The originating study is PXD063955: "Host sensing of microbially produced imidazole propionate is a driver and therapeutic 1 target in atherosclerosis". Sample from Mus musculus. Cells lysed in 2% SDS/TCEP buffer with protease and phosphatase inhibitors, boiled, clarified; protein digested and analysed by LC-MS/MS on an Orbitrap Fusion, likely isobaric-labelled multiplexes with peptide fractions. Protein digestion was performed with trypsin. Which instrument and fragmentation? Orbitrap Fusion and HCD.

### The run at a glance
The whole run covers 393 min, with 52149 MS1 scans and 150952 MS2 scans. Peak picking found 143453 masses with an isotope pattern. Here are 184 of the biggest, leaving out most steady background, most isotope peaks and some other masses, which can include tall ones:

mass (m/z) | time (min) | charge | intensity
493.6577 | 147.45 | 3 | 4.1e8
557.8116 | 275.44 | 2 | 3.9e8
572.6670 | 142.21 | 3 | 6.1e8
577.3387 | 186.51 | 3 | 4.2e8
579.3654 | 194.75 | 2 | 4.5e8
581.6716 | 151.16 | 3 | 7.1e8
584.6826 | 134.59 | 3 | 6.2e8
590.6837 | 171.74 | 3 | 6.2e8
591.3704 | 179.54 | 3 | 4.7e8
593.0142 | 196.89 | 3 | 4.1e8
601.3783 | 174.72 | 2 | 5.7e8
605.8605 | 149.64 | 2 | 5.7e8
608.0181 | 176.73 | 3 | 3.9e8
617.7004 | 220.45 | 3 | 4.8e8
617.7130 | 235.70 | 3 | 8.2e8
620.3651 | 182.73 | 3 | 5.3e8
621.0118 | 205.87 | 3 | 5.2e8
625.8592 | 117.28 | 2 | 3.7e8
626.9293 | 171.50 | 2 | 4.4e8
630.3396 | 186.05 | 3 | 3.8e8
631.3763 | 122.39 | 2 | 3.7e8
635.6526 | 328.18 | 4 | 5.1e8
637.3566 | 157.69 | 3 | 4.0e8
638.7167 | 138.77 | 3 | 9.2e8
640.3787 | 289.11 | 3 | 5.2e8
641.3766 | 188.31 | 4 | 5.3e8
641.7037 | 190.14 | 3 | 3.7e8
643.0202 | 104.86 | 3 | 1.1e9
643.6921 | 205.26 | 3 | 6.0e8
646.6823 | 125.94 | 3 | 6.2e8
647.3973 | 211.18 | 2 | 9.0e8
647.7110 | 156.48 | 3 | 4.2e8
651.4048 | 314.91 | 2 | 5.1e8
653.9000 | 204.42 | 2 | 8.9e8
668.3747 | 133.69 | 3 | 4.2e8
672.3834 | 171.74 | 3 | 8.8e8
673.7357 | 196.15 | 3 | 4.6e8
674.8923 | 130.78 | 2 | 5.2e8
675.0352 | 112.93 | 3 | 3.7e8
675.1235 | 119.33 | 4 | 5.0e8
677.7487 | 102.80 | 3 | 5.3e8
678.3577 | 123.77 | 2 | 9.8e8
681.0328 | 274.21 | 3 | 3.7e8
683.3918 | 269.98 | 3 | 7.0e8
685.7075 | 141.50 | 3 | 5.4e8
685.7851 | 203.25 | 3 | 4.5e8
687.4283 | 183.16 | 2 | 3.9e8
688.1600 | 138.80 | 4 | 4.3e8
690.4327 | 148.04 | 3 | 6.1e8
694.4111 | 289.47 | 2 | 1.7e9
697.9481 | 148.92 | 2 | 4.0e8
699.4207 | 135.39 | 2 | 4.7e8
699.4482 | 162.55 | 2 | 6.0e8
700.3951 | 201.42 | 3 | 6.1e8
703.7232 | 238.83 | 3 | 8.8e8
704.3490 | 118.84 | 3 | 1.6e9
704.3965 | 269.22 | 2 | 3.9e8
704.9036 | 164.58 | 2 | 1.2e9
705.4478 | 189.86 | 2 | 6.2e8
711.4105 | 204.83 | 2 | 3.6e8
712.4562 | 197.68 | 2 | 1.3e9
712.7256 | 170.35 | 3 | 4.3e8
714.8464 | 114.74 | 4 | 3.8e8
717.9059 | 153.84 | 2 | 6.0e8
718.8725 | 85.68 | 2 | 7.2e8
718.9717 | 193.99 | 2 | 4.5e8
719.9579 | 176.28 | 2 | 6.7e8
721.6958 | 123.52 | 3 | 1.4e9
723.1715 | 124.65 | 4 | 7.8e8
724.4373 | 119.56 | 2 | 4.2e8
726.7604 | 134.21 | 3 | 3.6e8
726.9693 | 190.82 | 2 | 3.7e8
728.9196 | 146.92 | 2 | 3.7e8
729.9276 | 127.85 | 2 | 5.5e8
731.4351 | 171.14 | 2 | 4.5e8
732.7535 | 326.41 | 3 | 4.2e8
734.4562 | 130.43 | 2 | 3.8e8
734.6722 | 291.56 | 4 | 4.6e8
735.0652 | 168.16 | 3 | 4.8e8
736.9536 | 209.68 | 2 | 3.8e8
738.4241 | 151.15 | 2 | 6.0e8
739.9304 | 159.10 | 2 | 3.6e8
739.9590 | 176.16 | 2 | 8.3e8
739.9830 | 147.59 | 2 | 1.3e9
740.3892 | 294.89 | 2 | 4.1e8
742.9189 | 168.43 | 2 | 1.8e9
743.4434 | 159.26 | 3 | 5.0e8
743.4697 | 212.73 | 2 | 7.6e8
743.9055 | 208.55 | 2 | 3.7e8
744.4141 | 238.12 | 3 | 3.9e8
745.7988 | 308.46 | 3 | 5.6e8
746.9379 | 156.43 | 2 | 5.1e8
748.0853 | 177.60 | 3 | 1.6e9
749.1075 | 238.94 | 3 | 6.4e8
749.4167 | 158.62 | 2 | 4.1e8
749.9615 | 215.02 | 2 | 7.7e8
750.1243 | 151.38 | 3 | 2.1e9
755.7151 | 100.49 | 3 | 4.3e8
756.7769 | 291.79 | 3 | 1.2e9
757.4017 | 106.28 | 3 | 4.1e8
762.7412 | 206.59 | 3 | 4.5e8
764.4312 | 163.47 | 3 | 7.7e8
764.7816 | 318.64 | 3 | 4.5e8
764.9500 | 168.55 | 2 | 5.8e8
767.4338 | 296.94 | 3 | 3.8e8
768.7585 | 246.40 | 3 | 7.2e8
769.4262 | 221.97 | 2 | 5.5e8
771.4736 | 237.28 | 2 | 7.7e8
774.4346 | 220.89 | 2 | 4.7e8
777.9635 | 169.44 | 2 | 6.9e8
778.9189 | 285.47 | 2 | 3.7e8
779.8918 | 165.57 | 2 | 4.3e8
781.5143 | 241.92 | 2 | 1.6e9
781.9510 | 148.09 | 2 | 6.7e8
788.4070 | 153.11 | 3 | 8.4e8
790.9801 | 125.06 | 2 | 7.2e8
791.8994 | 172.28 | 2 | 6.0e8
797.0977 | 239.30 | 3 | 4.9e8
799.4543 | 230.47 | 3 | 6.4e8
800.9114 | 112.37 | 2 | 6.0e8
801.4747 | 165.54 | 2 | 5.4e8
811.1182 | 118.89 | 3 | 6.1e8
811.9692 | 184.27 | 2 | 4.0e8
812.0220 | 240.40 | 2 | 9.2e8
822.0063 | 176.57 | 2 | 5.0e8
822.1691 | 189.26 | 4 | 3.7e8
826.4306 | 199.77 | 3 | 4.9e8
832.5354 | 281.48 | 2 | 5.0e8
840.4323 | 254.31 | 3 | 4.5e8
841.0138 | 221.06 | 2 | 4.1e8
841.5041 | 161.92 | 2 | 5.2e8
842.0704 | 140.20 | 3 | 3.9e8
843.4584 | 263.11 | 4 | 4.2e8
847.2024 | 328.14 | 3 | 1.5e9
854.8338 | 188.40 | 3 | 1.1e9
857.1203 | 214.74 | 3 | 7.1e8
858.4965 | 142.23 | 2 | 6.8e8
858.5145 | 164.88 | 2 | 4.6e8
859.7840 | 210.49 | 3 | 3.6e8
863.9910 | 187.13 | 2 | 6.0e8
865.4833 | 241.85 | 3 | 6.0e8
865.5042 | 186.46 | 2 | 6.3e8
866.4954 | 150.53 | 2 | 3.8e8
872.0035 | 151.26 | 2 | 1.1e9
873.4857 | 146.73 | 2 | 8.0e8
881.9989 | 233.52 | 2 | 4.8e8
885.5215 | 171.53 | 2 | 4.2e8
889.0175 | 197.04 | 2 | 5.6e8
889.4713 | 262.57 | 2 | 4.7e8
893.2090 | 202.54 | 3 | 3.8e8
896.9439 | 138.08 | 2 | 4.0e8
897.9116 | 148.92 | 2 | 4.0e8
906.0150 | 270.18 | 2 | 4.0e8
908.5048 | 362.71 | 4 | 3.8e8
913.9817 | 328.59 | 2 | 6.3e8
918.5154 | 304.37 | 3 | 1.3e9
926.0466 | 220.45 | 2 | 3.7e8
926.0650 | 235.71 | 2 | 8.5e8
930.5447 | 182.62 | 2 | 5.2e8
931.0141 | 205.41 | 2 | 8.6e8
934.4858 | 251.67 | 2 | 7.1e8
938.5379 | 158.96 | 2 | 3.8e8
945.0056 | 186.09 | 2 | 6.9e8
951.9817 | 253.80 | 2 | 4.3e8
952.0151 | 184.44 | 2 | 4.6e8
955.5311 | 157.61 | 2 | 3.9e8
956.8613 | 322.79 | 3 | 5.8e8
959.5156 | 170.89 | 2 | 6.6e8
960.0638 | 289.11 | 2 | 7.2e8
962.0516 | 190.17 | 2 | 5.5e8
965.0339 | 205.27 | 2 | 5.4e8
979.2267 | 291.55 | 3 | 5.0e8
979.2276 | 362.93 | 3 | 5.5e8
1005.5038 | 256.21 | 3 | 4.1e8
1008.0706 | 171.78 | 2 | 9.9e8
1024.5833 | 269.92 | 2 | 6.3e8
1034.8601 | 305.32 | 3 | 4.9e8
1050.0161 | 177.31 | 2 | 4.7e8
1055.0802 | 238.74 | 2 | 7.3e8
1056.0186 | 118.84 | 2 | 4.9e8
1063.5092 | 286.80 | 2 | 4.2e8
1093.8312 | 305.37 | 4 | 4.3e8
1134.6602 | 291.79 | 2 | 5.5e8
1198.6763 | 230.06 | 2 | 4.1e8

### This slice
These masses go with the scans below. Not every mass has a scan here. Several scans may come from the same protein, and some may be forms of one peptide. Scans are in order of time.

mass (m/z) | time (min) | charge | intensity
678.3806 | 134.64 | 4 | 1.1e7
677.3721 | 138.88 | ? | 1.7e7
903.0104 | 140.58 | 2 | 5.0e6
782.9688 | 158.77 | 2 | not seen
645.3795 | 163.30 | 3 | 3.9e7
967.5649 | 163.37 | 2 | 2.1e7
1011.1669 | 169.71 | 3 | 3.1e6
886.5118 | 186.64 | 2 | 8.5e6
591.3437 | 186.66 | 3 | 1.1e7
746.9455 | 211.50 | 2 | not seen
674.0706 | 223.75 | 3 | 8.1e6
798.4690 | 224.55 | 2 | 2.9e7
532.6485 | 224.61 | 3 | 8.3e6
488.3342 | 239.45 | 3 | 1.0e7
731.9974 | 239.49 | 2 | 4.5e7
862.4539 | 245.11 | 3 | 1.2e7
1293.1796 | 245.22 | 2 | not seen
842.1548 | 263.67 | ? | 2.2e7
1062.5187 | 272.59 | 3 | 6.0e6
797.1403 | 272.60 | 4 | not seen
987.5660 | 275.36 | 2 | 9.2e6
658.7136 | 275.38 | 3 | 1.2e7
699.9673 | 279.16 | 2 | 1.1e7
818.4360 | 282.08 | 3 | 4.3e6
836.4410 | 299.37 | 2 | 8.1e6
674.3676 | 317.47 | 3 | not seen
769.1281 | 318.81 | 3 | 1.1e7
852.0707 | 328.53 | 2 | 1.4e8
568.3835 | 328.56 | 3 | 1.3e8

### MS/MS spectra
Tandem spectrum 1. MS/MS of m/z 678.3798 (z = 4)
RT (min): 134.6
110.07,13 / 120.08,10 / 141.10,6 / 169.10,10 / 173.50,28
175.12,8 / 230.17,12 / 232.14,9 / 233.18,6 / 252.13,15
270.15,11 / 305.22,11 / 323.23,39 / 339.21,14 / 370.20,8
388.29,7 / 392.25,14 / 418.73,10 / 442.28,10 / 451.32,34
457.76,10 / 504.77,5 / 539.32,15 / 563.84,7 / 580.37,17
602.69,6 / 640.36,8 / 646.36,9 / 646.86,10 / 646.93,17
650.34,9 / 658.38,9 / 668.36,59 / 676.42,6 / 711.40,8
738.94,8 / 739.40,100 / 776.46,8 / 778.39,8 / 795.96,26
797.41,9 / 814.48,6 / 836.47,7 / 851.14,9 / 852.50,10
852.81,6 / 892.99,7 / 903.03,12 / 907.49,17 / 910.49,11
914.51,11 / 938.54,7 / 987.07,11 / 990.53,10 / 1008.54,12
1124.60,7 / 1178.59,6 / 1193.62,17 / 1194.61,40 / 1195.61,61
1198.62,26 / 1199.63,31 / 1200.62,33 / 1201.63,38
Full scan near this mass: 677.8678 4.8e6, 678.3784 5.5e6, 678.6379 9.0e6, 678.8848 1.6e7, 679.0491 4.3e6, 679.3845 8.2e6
Matched peaks: no ion series assigned
ID: unknown

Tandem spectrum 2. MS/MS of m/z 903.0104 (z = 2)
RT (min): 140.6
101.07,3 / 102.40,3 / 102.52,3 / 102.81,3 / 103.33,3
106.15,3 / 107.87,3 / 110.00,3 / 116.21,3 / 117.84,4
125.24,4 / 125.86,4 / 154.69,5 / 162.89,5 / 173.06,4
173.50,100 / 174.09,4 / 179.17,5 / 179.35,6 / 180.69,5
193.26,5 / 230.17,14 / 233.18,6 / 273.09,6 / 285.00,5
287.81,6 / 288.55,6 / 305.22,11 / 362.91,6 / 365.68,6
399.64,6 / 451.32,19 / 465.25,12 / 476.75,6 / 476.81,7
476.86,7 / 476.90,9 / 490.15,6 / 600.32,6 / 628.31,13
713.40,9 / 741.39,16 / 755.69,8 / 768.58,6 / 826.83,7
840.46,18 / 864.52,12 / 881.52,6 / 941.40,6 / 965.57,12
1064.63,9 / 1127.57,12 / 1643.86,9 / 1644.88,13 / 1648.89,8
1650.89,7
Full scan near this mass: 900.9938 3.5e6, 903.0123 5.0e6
Matched peaks: 451.32 -> y1+ | 864.52 -> y5+ | 965.57 -> y6+ | 1064.63 -> y7+ | 465.25 -> b1+ | 628.31 -> b2+ | 741.39 -> b3+ | 840.46 -> b4+ | 1127.57 -> b7+ | 600.32 -> a2+ | 713.40 -> a3+ | 101.07 -> imm Q | 305.22 -> cleaved tag
ID: [TMTpro]-C[Carbamidomethyl]YLVTGEVQK[TMTpro] [confident, 99%]
Source protein: Nuclear pore complex protein Nup160 (Nup160, Q9Z0W3)

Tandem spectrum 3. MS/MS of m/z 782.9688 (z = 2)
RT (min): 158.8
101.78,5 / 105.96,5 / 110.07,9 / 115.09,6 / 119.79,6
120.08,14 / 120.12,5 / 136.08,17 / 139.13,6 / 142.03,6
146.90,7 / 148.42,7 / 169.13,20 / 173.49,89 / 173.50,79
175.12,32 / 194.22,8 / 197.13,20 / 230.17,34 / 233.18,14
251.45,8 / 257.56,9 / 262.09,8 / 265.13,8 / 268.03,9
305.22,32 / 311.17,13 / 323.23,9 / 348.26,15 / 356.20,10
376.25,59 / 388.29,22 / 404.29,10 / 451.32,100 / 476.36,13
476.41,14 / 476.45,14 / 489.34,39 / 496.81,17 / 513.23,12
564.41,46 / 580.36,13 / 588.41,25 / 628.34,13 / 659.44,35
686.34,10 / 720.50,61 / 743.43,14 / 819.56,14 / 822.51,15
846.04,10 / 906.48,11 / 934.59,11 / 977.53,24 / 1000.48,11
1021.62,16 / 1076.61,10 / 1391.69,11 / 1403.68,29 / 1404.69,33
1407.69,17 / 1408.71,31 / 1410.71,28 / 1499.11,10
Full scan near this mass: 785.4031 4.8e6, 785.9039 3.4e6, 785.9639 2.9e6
Matched peaks: 451.32 -> y1+ | 580.36 -> y2+ | 743.43 -> y3+ | 977.53 -> y5+ | 1076.61 -> y6+ | 376.25 -> b1+ | 489.34 -> b2+ | 588.41 -> b3+ | 659.44 -> b4+ | 822.51 -> b5+ | 348.26 -> a1+ | 136.08 -> imm Y | 305.22 -> cleaved tag
ID: [TMTpro]-ALVAYYQ[Deamidated]K[TMTpro] [confident, 99%]
Source protein: Small ribosomal subunit protein uS9 (Rps16, P14131)

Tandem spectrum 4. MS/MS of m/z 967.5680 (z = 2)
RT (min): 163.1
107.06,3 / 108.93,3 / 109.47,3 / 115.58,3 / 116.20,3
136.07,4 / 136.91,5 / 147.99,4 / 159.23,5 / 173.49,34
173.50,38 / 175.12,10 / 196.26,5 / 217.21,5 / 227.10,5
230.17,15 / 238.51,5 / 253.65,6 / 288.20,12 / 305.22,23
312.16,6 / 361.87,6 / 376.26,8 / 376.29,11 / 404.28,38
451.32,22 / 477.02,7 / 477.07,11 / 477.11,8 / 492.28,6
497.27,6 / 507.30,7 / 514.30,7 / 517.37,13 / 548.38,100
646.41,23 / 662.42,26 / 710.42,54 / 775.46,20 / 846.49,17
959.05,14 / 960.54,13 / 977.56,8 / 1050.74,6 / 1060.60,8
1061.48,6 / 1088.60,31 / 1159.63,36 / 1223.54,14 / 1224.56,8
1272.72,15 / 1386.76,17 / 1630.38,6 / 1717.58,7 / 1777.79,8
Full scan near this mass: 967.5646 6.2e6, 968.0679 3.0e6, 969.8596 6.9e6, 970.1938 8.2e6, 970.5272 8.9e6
Matched peaks: 451.32 -> y1+ | 548.38 -> y2+ | 662.42 -> y3+ | 404.28 -> b1+ | 517.37 -> b2+ | 646.41 -> b3+ | 775.46 -> b4+ | 846.49 -> b5+ | 960.54 -> b6+ | 1088.60 -> b7+ | 1159.63 -> b8+ | 1272.72 -> b9+ | 1386.76 -> b10+ | 376.29 -> a1+ | 1060.60 -> a7+ | 959.05 -> precursor-NH3++ | 305.22 -> cleaved tag
ID: [TMTpro]-VLEEANQAINPK[TMTpro] [confident, 99%]
Source protein: Probable ATP-dependent RNA helicase DDX17 (Ddx17, Q501J6)

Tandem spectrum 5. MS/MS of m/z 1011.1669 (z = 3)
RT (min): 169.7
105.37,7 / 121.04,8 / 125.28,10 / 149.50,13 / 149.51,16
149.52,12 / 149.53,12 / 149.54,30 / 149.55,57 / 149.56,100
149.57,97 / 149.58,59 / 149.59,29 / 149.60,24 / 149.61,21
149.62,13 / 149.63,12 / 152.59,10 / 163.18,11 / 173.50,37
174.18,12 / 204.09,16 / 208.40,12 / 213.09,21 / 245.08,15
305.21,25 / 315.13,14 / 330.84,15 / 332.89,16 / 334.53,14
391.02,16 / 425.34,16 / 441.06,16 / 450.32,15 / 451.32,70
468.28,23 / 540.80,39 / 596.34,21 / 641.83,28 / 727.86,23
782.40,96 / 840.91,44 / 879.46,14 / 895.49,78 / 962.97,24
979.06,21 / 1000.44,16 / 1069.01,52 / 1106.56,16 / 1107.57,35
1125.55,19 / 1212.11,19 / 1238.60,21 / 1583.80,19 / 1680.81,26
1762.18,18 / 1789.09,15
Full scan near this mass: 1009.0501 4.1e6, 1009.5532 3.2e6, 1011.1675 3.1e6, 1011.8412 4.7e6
Matched peaks: 451.32 -> y1+ | 540.80 -> y6++ | 641.83 -> y8++ | 727.86 -> y10++ | 1680.81 -> y12+ | 840.91 -> y12++ | 962.97 -> y14++ | 1069.01 -> y16++ | 1125.55 -> y17++ | 468.28 -> b1+ | 596.34 -> b2+ | 782.40 -> b4+ | 895.49 -> b5+ | 1107.57 -> b7+ | 1238.60 -> b8+ | 315.13 -> int. QAD | 305.21 -> cleaved tag
ID: [TMTpro]-YQADIPDMLPEGDSDEREQSK[TMTpro] [confident, 99%]
Source protein: a variant or close relative of Metastasis-associated protein MTA2 (Mta2, Q9R190)

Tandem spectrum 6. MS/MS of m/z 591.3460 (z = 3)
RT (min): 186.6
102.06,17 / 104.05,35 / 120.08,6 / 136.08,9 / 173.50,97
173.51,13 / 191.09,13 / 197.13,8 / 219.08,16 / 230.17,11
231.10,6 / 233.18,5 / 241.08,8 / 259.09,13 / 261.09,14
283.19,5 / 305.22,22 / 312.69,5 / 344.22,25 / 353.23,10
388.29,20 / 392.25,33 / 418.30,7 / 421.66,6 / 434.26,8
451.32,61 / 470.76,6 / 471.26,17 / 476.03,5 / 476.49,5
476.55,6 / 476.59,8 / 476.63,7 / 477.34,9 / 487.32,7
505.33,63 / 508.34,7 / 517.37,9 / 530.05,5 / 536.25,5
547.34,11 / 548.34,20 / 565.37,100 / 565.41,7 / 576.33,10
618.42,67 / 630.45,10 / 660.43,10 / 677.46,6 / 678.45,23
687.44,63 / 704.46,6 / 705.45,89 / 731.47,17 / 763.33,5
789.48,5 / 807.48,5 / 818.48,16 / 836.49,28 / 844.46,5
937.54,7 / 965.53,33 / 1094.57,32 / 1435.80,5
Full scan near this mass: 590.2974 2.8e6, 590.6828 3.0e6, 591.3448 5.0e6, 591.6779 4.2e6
Matched peaks: 451.32 -> y1+ | 565.37 -> y2+ | 283.19 -> y2++ | 678.45 -> y3+ | 392.25 -> b1+ | 505.33 -> b2+ | 618.42 -> b3+ | 705.45 -> b4+ | 836.49 -> b5+ | 965.53 -> b6+ | 1094.57 -> b7+ | 548.34 -> y2-NH3+ | 789.48 -> y4-H2O+ | 487.32 -> b2-H2O+ | 687.44 -> b4-H2O+ | 818.48 -> b5-H2O+ | 477.34 -> a2+ | 677.46 -> a4+ | 937.54 -> a6+ | 191.09 -> int. SM-CO | 219.08 -> int. SM | 231.10 -> int. EE-CO | 241.08 -> int. EE-H2O | 259.09 -> int. EE | 261.09 -> int. ME | 102.06 -> imm E | 104.05 -> imm M | 305.22 -> cleaved tag
ID: [TMTpro]-SLISMEEINK[TMTpro] [probable, 90%]
Source protein: Translin-associated protein X (Tsnax, Q9QZE7)

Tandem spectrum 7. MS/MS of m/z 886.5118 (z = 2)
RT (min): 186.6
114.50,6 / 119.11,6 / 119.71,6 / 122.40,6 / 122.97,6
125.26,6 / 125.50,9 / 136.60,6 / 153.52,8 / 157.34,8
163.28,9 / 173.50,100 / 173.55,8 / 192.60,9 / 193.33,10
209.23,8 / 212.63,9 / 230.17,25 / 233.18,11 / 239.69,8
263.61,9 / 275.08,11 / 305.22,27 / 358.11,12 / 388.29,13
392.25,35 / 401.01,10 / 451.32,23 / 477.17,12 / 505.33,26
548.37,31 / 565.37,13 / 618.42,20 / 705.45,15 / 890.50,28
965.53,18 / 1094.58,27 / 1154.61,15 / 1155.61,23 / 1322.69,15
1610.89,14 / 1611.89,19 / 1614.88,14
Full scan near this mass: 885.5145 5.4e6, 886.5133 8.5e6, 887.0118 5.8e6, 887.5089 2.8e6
Same neutral mass as scan 6, at another charge and at about the same time. Recurring here: scan 6's b1+, b2+, b3+, b4+, b6+, b7+, y1+ and y2+.
Matched peaks: 451.32 -> y1+ | 565.37 -> y2+ | 1154.61 -> y7+ | 392.25 -> b1+ | 505.33 -> b2+ | 618.42 -> b3+ | 705.45 -> b4+ | 965.53 -> b6+ | 1094.58 -> b7+ | 305.22 -> cleaved tag
ID: [TMTpro]-SLISMEEINK[TMTpro] [confident, 99%]
Source protein: Translin-associated protein X (Tsnax, Q9QZE7)

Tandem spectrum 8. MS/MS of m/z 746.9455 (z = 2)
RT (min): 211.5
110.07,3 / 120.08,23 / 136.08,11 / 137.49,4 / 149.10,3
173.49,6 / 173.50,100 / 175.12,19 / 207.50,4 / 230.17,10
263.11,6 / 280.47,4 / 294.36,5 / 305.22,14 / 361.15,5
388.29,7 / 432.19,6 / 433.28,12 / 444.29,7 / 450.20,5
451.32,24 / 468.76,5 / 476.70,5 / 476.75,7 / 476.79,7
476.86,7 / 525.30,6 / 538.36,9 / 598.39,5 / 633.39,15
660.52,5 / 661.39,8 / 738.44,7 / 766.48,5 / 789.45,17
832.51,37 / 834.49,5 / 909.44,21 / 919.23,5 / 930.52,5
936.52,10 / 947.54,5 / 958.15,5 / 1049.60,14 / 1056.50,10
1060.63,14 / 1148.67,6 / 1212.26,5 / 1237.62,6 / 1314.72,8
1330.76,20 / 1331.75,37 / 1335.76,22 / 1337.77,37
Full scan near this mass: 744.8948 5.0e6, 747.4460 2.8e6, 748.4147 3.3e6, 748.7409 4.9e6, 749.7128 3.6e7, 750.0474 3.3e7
Matched peaks: 175.12 -> y1+ | 444.29 -> y4+ | 832.51 -> y7+ | 947.54 -> y8+ | 1060.63 -> y9+ | 433.28 -> b1+ | 661.39 -> b3+ | 789.45 -> b4+ | 936.52 -> b5+ | 1049.60 -> b6+ | 1148.67 -> b7+ | 930.52 -> y8-NH3+ | 633.39 -> a3+ | 738.44 -> precursor-NH3++ | 120.08 -> imm F | 305.22 -> cleaved tag
ID: [TMTpro]-QIDQFLVVAR [confident, 99%]
Source protein: Metastasis-associated protein MTA2 (Mta2, Q9R190) (or a close relative)

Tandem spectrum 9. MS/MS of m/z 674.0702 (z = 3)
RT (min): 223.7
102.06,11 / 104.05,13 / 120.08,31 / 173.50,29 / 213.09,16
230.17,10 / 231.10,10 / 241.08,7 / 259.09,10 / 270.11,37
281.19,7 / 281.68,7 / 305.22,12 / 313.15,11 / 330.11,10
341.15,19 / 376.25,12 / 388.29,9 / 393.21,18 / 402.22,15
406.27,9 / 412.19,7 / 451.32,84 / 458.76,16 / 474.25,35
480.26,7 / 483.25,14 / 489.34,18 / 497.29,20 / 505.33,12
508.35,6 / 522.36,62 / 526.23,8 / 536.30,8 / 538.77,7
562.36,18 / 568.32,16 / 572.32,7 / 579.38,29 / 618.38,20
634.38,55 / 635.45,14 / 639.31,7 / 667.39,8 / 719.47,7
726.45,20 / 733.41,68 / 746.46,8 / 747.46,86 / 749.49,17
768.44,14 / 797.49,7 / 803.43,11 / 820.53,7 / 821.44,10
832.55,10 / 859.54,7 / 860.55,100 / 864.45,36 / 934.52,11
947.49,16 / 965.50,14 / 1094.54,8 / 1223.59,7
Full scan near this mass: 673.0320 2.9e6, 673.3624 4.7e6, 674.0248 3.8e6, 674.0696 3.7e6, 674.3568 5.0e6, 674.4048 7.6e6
Matched peaks: 451.32 -> y1+ | 522.36 -> y2+ | 635.45 -> y3+ | 749.49 -> y4+ | 820.53 -> y5+ | 406.27 -> b1+ | 505.33 -> b2+ | 634.38 -> b3+ | 747.46 -> b4+ | 860.55 -> b5+ | 572.32 -> y9-NH3++ | 719.47 -> a4+ | 832.55 -> a5+ | 270.11 -> int. PDG | 341.15 -> int. PDGA | 412.19 -> int. PDGAA | 526.23 -> int. PDGAAN | 102.06 -> imm E | 305.22 -> cleaved tag
ID: [TMTpro]-TVELLPDGAANLAK[TMTpro] [confident, 99%]
Source protein: Coiled-coil domain-containing protein 22 (Ccdc22, Q9JIG7)
Probably co-isolated: [TMTpro]-AIEDMTEEAFQK[TMTpro] (3+, m/z 674.02): 489.34 -> b2+ | 579.38 -> y2+ | 618.38 -> b3+ | 726.45 -> y3+ | 733.41 -> b4+ | 797.49 -> y4+ | 864.45 -> b5+ | 965.50 -> b6+ | 1094.54 -> b7+ | 1223.59 -> b8+

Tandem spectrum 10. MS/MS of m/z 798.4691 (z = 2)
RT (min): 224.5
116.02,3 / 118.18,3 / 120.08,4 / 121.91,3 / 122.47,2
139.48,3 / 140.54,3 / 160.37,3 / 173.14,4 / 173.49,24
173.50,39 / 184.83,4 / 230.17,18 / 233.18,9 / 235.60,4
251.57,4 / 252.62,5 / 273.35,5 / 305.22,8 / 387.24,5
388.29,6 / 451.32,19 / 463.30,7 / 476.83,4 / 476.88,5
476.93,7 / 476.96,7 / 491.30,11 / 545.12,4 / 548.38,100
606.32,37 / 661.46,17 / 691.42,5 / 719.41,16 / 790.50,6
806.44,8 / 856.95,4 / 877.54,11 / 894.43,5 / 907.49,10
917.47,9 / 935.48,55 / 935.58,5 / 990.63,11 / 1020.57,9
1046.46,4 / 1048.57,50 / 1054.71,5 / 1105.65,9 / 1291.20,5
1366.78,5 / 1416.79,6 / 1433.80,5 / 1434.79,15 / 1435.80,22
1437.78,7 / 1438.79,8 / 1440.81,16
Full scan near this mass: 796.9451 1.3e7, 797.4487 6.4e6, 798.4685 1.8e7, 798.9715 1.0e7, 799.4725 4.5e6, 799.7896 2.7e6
Matched peaks: 451.32 -> y1+ | 548.38 -> y2+ | 661.46 -> y3+ | 790.50 -> y4+ | 877.54 -> y5+ | 990.63 -> y6+ | 1105.65 -> y7+ | 491.30 -> b1+ | 606.32 -> b2+ | 719.41 -> b3+ | 806.44 -> b4+ | 935.48 -> b5+ | 1048.57 -> b6+ | 387.24 -> y4-NH3++ | 917.47 -> b5-H2O+ | 463.30 -> a1+ | 691.42 -> a3+ | 907.49 -> a5+ | 1020.57 -> a6+ | 305.22 -> cleaved tag
ID: [TMTpro]-WDLSELPK[TMTpro] [confident, 99%]
Source protein: Probable ATP-dependent RNA helicase DDX17 (Ddx17, Q501J6)

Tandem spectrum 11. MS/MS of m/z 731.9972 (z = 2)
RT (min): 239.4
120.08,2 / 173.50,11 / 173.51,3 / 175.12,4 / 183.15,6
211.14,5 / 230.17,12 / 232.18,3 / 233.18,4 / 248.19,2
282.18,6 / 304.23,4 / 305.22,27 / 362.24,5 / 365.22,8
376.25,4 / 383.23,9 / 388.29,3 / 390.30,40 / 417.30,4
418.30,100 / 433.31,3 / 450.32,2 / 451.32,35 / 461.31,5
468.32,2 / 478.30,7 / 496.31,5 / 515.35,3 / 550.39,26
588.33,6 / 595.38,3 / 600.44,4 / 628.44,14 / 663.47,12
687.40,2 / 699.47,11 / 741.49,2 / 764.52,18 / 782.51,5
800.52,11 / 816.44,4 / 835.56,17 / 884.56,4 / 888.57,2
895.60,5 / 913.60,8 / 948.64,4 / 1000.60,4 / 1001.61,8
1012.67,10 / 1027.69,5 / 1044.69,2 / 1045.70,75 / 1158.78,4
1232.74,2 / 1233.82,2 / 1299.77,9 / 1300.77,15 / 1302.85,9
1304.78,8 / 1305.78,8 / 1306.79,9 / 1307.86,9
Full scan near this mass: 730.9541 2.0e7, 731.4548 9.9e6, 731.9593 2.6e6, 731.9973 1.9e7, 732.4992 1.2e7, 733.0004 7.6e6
Matched peaks: 451.32 -> y1+ | 550.39 -> y2+ | 663.47 -> y3+ | 764.52 -> y4+ | 835.56 -> y5+ | 948.64 -> y6+ | 1045.70 -> y7+ | 418.30 -> b1+ | 515.35 -> b2+ | 628.44 -> b3+ | 699.47 -> b4+ | 800.52 -> b5+ | 913.60 -> b6+ | 1012.67 -> b7+ | 433.31 -> y1-H2O+ | 1027.69 -> y7-H2O+ | 782.51 -> b5-H2O+ | 895.60 -> b6-H2O+ | 390.30 -> a1+ | 600.44 -> a3+ | 183.15 -> int. PL-CO | 211.14 -> int. PL | 282.18 -> int. PLA | 383.23 -> int. PLAT | 496.31 -> int. PLATI | 595.38 -> int. PLATIV | 305.22 -> cleaved tag
ID: [TMTpro]-LPLATIVK[TMTpro] [confident, 99%]
Source protein: Metastasis-associated protein MTA2 (Mta2, Q9R190)

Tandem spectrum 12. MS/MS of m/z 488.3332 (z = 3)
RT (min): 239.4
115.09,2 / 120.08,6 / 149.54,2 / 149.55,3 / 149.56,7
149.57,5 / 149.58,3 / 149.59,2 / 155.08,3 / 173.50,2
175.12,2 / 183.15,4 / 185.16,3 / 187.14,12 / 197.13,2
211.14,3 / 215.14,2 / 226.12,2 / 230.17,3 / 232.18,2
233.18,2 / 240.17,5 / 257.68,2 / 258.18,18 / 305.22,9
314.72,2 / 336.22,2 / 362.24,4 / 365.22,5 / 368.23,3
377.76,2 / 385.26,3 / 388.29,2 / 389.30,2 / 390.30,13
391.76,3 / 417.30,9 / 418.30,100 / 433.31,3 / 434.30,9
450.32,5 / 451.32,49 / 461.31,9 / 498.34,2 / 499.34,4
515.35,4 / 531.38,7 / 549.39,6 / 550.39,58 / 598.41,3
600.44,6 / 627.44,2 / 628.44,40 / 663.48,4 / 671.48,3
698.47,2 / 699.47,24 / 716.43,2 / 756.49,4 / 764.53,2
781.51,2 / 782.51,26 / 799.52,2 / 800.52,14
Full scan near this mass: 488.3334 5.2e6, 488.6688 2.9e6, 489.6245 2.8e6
Same neutral mass as scan 11, at another charge and at about the same time. Recurring here: scan 11's b2+, b3+, b4+, b5+, y1+, y2+, y3+ and y4+.
Matched peaks: 451.32 -> y1+ | 550.39 -> y2+ | 663.48 -> y3+ | 764.53 -> y4+ | 418.30 -> b1+ | 515.35 -> b2+ | 628.44 -> b3+ | 699.47 -> b4+ | 800.52 -> b5+ | 433.31 -> y1-H2O+ | 782.51 -> b5-H2O+ | 390.30 -> a1+ | 600.44 -> a3+ | 671.48 -> a4+ | 183.15 -> int. PL-CO | 187.14 -> int. TI-CO | 197.13 -> int. TI-H2O | 211.14 -> int. PL | 215.14 -> int. TI | 305.22 -> cleaved tag
ID: [TMTpro]-LPLATIVK[TMTpro] [confident, 99%]
Source protein: Metastasis-associated protein MTA2 (Mta2, Q9R190)

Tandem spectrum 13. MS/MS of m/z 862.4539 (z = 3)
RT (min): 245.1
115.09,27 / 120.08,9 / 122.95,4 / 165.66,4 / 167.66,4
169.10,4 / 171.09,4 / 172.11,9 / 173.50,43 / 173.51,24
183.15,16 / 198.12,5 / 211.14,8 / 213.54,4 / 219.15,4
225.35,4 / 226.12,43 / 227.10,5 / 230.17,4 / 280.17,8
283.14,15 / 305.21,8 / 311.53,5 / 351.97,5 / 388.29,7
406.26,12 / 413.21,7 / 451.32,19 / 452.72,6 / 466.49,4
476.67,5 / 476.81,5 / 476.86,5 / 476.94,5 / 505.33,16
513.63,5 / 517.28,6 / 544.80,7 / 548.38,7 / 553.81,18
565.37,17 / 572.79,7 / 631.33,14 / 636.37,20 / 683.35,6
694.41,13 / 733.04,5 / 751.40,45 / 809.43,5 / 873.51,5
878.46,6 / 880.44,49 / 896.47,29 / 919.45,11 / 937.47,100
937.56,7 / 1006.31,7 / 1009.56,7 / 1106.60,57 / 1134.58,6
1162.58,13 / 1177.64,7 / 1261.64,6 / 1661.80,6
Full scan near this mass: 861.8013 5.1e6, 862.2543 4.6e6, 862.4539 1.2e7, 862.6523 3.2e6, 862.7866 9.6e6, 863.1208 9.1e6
Matched peaks: 451.32 -> y1+ | 565.37 -> y2+ | 694.41 -> y3+ | 809.43 -> y4+ | 896.47 -> y5+ | 1009.56 -> y6+ | 1106.60 -> y7+ | 553.81 -> y7++ | 1177.64 -> y8+ | 406.26 -> b1+ | 505.33 -> b2+ | 636.37 -> b3+ | 751.40 -> b4+ | 880.44 -> b5+ | 937.47 -> b6+ | 1162.58 -> b8+ | 1261.64 -> b9+ | 878.46 -> y5-H2O+ | 544.80 -> y7-H2O++ | 919.45 -> b6-H2O+ | 1134.58 -> a8+ | 169.10 -> int. AP | 183.15 -> int. PL-CO | 198.12 -> int. PQ-CO | 211.14 -> int. PL | 226.12 -> int. PQ | 283.14 -> int. GPQ | 413.21 -> int. PLSD | 120.08 -> imm F | 305.21 -> cleaved tag
ID: [TMTpro]-TVMDEGPQVFAPLSDENK[TMTpro] [confident, 99%]
Source protein: Centromere/kinetochore protein zw10 homolog (Zw10, O54692)

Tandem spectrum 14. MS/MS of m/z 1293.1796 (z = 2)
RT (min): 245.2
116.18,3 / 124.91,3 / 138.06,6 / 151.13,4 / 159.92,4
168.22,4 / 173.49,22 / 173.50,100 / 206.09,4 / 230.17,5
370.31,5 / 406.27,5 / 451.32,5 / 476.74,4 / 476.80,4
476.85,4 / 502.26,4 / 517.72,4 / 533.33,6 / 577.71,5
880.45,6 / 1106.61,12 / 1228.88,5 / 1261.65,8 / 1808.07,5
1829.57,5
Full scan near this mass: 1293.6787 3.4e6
Same neutral mass as scan 13, at another charge and at about the same time. The peaks in common include scan 13's b1+, b5+, b9+, y1+ and y7+.
Matched peaks: 451.32 -> y1+ | 1106.61 -> y7+ | 406.27 -> b1+ | 880.45 -> b5+ | 1261.65 -> b9+
ID: [TMTpro]-TVMDEGPQVFAPLSDENK[TMTpro] [probable, 90%]
Source protein: Centromere/kinetochore protein zw10 homolog (Zw10, O54692)

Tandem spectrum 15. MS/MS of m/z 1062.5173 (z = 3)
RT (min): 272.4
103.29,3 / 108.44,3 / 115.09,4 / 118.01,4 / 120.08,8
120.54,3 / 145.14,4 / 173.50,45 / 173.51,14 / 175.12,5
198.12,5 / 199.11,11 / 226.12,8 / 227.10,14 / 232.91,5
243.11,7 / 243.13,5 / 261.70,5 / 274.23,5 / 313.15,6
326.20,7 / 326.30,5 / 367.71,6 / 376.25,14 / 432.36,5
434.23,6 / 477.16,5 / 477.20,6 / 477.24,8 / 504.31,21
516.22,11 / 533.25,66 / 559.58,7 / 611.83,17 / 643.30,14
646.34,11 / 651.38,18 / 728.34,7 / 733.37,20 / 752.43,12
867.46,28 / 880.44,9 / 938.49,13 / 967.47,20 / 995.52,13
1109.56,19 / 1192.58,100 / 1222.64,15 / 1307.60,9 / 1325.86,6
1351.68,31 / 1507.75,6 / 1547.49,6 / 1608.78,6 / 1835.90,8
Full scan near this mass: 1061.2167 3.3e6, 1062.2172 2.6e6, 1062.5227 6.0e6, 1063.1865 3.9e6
Matched peaks: 175.12 -> y1+ | 533.25 -> y4+ | 646.34 -> y5+ | 733.37 -> y6+ | 880.44 -> y7+ | 967.47 -> y8+ | 1192.58 -> y10+ | 1307.60 -> y11+ | 1608.78 -> y14+ | 376.25 -> b1+ | 504.31 -> b2+ | 651.38 -> b3+ | 752.43 -> b4+ | 867.46 -> b5+ | 938.49 -> b6+ | 995.52 -> b7+ | 1109.56 -> b8+ | 1222.64 -> b9+ | 1351.68 -> b10+ | 516.22 -> y4-NH3+ | 198.12 -> int. PQ-CO | 199.11 -> int. PT | 226.12 -> int. PQ | 227.10 -> int. EP | 243.11 -> int. AGN | 243.13 -> int. LE | 313.15 -> int. PQS | 643.30 -> int. PETSLD | 120.08 -> imm F
ID: [TMTpro]-AQFTDAGNLEPETSLDPQSFSLPTC[Carbamidomethyl]R [confident, 99%]
Source protein: Centromere/kinetochore protein zw10 homolog (Zw10, O54692)

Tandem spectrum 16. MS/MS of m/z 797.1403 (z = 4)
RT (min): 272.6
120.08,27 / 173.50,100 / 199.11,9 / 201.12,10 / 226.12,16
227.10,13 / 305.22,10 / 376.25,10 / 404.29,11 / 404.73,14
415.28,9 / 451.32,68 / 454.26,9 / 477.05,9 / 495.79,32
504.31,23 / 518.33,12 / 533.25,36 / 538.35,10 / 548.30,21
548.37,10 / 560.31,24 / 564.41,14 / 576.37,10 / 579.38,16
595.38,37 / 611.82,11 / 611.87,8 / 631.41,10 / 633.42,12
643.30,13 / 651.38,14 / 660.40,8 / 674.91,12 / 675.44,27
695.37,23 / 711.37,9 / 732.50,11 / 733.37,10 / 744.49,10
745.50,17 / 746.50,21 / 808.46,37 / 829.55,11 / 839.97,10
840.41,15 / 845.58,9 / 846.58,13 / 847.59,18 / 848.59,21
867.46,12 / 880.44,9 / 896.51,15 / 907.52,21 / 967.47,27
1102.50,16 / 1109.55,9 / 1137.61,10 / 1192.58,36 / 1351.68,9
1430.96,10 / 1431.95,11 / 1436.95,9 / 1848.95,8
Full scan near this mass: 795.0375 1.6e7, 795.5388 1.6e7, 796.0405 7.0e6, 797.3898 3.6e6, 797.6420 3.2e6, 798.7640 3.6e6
The same neutral mass as scan 15, at another charge and at about the same time. Shared peaks include scan 15's b5+, b8+, b10+, y4+, y6+, y7+, y8+ and y10+.
Matched peaks: 533.25 -> y4+ | 733.37 -> y6+ | 880.44 -> y7+ | 967.47 -> y8+ | 1192.58 -> y10+ | 376.25 -> b1+ | 504.31 -> b2+ | 651.38 -> b3+ | 867.46 -> b5+ | 1109.55 -> b8+ | 1351.68 -> b10+ | 643.30 -> int. PETSLD | 120.08 -> imm F | 305.22 -> cleaved tag
ID: [TMTpro]-AQFTDAGNLEPETSLDPQSFSLPTC[Carbamidomethyl]R [probable, 90%]
Source protein: Centromere/kinetochore protein zw10 homolog (Zw10, O54692)

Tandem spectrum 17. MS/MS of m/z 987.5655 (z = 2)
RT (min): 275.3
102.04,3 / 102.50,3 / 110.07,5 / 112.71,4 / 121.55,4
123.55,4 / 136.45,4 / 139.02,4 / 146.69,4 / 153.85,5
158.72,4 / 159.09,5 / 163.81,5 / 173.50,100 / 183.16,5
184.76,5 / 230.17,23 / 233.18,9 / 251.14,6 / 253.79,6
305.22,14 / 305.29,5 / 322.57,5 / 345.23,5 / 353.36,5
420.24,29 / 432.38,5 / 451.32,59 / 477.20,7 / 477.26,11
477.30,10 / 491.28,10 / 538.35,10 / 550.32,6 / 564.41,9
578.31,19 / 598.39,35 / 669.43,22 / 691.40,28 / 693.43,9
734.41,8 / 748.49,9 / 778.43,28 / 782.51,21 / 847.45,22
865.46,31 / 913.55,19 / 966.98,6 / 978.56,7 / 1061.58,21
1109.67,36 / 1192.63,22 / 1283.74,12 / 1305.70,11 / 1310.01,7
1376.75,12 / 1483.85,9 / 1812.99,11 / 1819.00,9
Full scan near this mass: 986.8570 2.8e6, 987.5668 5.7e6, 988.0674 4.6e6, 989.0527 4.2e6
Matched peaks: 451.32 -> y1+ | 598.39 -> y2+ | 669.43 -> y3+ | 782.51 -> y4+ | 913.55 -> y5+ | 1109.67 -> y7+ | 1283.74 -> y9+ | 1483.85 -> y11+ | 420.24 -> b1+ | 491.28 -> b2+ | 578.31 -> b3+ | 691.40 -> b4+ | 778.43 -> b5+ | 865.46 -> b6+ | 1061.58 -> b8+ | 1192.63 -> b9+ | 1376.75 -> b11+ | 847.45 -> b6-H2O+ | 550.32 -> a3+ | 978.56 -> precursor-H2O++ | 305.22 -> cleaved tag
ID: [TMTpro]-DASLSSPVMLAFK[TMTpro] [confident, 99%]
Source protein: Translin-associated protein X (Tsnax, Q9QZE7)

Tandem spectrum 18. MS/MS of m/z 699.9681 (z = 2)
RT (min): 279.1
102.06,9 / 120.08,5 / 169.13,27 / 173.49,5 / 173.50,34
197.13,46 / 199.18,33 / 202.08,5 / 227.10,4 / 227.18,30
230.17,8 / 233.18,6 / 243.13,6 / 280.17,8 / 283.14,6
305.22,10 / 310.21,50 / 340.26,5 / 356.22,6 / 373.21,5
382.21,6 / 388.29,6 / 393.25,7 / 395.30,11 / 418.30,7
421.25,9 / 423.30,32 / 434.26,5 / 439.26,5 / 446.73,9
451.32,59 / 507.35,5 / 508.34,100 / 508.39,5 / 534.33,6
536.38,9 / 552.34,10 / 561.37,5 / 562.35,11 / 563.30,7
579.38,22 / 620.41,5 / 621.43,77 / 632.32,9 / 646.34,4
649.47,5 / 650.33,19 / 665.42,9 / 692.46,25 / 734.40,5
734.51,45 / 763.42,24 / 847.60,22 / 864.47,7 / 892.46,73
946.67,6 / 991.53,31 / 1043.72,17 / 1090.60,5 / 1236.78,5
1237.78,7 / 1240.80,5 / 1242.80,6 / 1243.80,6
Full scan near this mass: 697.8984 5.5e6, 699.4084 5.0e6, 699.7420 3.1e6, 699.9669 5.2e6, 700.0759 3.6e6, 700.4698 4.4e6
Matched peaks: 451.32 -> y1+ | 508.34 -> y2+ | 621.43 -> y3+ | 734.51 -> y4+ | 847.60 -> y5+ | 946.67 -> y6+ | 1043.72 -> y7+ | 227.18 -> b2+ | 356.22 -> b3+ | 552.34 -> b5+ | 665.42 -> b6+ | 534.33 -> b5-H2O+ | 199.18 -> a2+ | 310.21 -> int. PVL | 340.26 -> int. LLL | 423.30 -> int. PVLL | 439.26 -> int. LEPV | 536.38 -> int. PVLLL | 102.06 -> imm E | 305.22 -> cleaved tag
ID: LLEPVLLLGK[TMTpro] [confident, 99%]
Source protein: Small ribosomal subunit protein uS9 (Rps16, P14131)

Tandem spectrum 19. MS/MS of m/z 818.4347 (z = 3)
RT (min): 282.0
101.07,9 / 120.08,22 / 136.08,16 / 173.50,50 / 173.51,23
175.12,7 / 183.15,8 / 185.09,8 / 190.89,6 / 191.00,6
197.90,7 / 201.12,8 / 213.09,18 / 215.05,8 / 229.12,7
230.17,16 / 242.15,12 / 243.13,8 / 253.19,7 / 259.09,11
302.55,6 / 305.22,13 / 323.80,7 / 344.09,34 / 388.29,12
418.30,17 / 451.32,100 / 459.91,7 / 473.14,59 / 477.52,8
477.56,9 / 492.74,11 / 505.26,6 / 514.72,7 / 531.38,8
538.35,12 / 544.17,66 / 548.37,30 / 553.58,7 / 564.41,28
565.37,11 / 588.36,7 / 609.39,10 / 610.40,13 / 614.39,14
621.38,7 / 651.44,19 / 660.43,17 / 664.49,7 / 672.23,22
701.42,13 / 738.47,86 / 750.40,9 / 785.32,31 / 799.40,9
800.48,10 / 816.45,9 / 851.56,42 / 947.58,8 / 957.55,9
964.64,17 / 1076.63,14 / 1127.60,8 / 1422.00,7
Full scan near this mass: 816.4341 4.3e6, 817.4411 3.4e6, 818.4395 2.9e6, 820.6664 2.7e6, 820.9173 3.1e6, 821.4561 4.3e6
Matched peaks: 451.32 -> y1+ | 614.39 -> y2+ | 816.45 -> y4+ | 1127.60 -> y7+ | 418.30 -> b1+ | 531.38 -> b2+ | 660.43 -> b3+ | 1076.63 -> b7+ | 136.08 -> imm Y | 305.22 -> cleaved tag
ID: [TMTpro]-LLELTSDYSPDVSDYK[TMTpro] [probable, 85%]
Source protein: Coilin (Coil, Q5SU73)

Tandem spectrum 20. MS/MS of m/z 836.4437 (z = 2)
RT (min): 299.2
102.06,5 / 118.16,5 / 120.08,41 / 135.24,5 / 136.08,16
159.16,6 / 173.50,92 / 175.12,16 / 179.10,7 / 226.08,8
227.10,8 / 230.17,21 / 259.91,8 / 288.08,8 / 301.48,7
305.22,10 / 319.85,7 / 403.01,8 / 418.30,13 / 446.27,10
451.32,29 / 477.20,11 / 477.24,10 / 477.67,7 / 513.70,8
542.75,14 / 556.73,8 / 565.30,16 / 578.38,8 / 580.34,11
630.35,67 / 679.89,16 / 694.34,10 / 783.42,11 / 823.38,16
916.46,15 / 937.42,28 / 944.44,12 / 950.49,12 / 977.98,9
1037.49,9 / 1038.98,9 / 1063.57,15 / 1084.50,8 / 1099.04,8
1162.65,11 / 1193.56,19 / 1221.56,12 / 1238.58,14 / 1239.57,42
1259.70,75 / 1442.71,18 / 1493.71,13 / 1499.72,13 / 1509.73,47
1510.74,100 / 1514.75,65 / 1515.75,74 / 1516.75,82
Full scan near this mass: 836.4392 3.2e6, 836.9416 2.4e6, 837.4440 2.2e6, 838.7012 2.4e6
Matched peaks: no ion series assigned
ID: no reliable match

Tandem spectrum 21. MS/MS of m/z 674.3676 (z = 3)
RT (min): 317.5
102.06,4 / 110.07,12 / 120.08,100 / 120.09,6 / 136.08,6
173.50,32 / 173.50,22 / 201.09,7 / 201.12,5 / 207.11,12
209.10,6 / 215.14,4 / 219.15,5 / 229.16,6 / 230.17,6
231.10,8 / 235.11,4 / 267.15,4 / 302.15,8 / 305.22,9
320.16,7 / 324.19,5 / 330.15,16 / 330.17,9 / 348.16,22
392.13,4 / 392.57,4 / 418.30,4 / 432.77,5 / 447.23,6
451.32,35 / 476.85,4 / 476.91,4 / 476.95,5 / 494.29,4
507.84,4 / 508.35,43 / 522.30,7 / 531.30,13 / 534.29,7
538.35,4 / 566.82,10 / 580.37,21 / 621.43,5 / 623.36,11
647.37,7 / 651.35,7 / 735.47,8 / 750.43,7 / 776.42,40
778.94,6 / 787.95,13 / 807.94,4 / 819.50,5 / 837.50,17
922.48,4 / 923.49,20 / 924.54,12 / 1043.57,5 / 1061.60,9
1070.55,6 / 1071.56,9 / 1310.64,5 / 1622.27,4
Matched peaks: 451.32 -> y1+ | 580.37 -> y2+ | 837.50 -> y5+ | 924.54 -> y6+ | 1061.60 -> y7+ | 531.30 -> y7++ | 566.82 -> y8++ | 623.36 -> y9++ | 787.95 -> y12++ | 201.09 -> b2+ | 348.16 -> b3+ | 447.23 -> b4+ | 819.50 -> y5-H2O+ | 522.30 -> y7-H2O++ | 778.94 -> y12-H2O++ | 330.15 -> b3-H2O+ | 1310.64 -> b13-H2O+ | 320.16 -> a3+ | 201.12 -> int. VT | 207.11 -> int. SF-CO | 209.10 -> int. AH | 231.10 -> int. TE | 235.11 -> int. SF | 330.17 -> int. VTE | 102.06 -> imm E | 110.07 -> imm H | 120.08 -> imm F | 305.22 -> cleaved tag
ID: [Acetyl]-ASFVTEVLAHSGSLEK[TMTpro] [confident, 99%]
Source protein: Centromere/kinetochore protein zw10 homolog (Zw10, O54692)

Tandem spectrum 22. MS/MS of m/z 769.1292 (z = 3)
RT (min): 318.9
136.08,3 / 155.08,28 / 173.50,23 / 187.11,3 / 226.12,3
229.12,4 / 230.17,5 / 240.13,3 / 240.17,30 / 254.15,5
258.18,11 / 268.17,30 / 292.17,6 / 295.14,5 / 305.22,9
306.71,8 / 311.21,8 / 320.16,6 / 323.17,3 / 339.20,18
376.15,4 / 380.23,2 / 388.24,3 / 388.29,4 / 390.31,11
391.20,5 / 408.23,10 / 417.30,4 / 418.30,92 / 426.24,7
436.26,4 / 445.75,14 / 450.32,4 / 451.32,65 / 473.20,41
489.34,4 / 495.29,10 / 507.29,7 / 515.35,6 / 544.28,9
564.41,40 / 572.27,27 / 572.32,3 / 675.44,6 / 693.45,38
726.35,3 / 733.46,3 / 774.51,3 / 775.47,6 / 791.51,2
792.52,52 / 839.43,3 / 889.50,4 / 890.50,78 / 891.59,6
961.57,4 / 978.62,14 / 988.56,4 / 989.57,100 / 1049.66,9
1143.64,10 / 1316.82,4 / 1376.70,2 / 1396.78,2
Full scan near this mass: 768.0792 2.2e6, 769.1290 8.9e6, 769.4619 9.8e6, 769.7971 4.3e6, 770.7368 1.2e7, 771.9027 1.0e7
Matched peaks: 451.32 -> y1+ | 564.41 -> y2+ | 693.45 -> y3+ | 792.52 -> y4+ | 891.59 -> y5+ | 978.62 -> y6+ | 1049.66 -> y7+ | 1316.82 -> y10+ | 418.30 -> b1+ | 515.35 -> b2+ | 775.47 -> b4+ | 890.50 -> b5+ | 989.57 -> b6+ | 1143.64 -> b8+ | 675.44 -> y3-H2O+ | 774.51 -> y4-H2O+ | 1396.78 -> b11-H2O+ | 390.31 -> a1+ | 961.57 -> a6+ | 155.08 -> int. PG | 187.11 -> int. SV | 229.12 -> int. VE | 254.15 -> int. VPG | 268.17 -> int. PGI | 339.20 -> int. PGIA | 376.15 -> int. PYD | 426.24 -> int. PGIAS | 473.20 -> int. PPYD | 572.27 -> int. PPYDV | 136.08 -> imm Y | 305.22 -> cleaved tag
ID: [TMTpro]-LPPYDVPGIASVVELK[TMTpro] [confident, 99%]
Source protein: Nuclear pore complex protein Nup160 (Nup160, Q9Z0W3)

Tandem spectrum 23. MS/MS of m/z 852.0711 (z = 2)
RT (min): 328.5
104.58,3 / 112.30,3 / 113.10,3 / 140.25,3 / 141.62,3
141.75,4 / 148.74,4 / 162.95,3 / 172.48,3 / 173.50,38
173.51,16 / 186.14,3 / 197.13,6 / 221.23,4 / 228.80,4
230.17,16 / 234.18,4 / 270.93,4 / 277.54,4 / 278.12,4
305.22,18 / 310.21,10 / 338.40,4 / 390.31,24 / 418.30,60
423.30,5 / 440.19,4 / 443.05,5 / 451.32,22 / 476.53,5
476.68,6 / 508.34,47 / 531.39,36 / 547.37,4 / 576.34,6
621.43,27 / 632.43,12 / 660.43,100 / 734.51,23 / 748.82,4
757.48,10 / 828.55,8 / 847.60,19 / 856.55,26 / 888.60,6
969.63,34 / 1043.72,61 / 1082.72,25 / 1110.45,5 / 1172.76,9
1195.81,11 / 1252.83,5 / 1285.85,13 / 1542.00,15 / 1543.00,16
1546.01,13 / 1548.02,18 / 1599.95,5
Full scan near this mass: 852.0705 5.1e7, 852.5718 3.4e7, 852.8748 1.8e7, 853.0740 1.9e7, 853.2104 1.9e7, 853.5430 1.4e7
Against scan 18, this peptide measures about 304.21 Da heavier. The peaks in common include scan 18's y1+, y2+, y3+, y4+, y5+ and y7+. Shifted by that mass: scan 18's b2+ to 531.39, b3+ to 660.43, b5+ to 856.55, b6+ to 969.63.
Matched peaks: 451.32 -> y1+ | 508.34 -> y2+ | 621.43 -> y3+ | 734.51 -> y4+ | 847.60 -> y5+ | 1043.72 -> y7+ | 1172.76 -> y8+ | 1285.85 -> y9+ | 418.30 -> b1+ | 531.39 -> b2+ | 660.43 -> b3+ | 757.48 -> b4+ | 856.55 -> b5+ | 969.63 -> b6+ | 1082.72 -> b7+ | 1195.81 -> b8+ | 1252.83 -> b9+ | 390.31 -> a1+ | 632.43 -> a3+ | 828.55 -> a5+ | 197.13 -> int. PV | 310.21 -> int. PVL | 423.30 -> int. PVLL | 305.22 -> cleaved tag
ID: [TMTpro]-LLEPVLLLGK[TMTpro] [confident, 99%]
Source protein: Small ribosomal subunit protein uS9 (Rps16, P14131)

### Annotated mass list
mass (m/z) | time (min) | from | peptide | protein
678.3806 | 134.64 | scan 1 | no label | -
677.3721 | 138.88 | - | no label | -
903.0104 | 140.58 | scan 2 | [TMTpro]-C[Carbamidomethyl]YLVTGEVQK[TMTpro] | Nup160
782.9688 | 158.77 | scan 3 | [TMTpro]-ALVAYYQ[Deamidated]K[TMTpro] | Rps16
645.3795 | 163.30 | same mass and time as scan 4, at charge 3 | [TMTpro]-VLEEANQAINPK[TMTpro] | Ddx17
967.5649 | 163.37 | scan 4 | [TMTpro]-VLEEANQAINPK[TMTpro] | Ddx17
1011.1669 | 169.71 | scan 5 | [TMTpro]-YQADIPDMLPEGDSDEREQSK[TMTpro] | a variant or close relative of Mta2
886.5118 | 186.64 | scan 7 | [TMTpro]-SLISMEEINK[TMTpro] | Tsnax
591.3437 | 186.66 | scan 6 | [TMTpro]-SLISMEEINK[TMTpro] | Tsnax
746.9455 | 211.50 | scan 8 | [TMTpro]-QIDQFLVVAR | Mta2 (or a close relative)
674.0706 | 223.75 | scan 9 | [TMTpro]-TVELLPDGAANLAK[TMTpro] | Ccdc22
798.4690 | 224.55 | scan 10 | [TMTpro]-WDLSELPK[TMTpro] | Ddx17
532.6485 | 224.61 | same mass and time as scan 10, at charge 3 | [TMTpro]-WDLSELPK[TMTpro] | Ddx17
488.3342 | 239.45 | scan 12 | [TMTpro]-LPLATIVK[TMTpro] | Mta2
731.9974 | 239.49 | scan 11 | [TMTpro]-LPLATIVK[TMTpro] | Mta2
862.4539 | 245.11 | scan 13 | [TMTpro]-TVMDEGPQVFAPLSDENK[TMTpro] | Zw10
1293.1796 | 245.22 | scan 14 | [TMTpro]-TVMDEGPQVFAPLSDENK[TMTpro] | Zw10
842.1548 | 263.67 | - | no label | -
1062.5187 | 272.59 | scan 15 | [TMTpro]-AQFTDAGNLEPETSLDPQSFSLPTC[Carbamidomethyl]R | Zw10
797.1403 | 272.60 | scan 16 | [TMTpro]-AQFTDAGNLEPETSLDPQSFSLPTC[Carbamidomethyl]R | Zw10
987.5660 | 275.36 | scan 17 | [TMTpro]-DASLSSPVMLAFK[TMTpro] | Tsnax
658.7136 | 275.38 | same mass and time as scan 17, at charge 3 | [TMTpro]-DASLSSPVMLAFK[TMTpro] | Tsnax
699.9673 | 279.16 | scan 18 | LLEPVLLLGK[TMTpro] | Rps16
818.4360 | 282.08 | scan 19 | [TMTpro]-LLELTSDYSPDVSDYK[TMTpro] | Coil
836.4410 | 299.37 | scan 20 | no label | -
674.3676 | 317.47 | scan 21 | [Acetyl]-ASFVTEVLAHSGSLEK[TMTpro] | Zw10
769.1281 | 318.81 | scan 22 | [TMTpro]-LPPYDVPGIASVVELK[TMTpro] | Nup160
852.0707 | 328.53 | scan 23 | [TMTpro]-LLEPVLLLGK[TMTpro] | Rps16
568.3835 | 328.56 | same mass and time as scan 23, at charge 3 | [TMTpro]-LLEPVLLLGK[TMTpro] | Rps16

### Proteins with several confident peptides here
- Scans 2 and 22: 2 peptides of Nuclear pore complex protein Nup160 (Nup160, Q9Z0W3). These scans cover residues 209-224 and 882-891 of its 1402 residues.
- Scans 3, 18 and 23: 2 peptides of Small ribosomal subunit protein uS9 (Rps16, P14131). These scans cover residues 51-60 and 91-98 of its 146 residues.
- Scans 4 and 10: 2 peptides of Probable ATP-dependent RNA helicase DDX17 (Ddx17, Q501J6). These scans cover residues 43-50 and 457-468 of its 650 residues.
- Scans 5, 8, 11 and 12: 3 peptides of Metastasis-associated protein MTA2 (Mta2, Q9R190) or of its close relatives.
- Scans 6, 7 and 17: 2 peptides of Translin-associated protein X (Tsnax, Q9QZE7). These scans cover residues 28-40 and 141-150 of its 290 residues.
- Scans 13, 14, 15, 16 and 21: 3 peptides of Centromere/kinetochore protein zw10 homolog (Zw10, O54692). These scans cover residues 2-17, 453-478 and 688-705 of its 779 residues.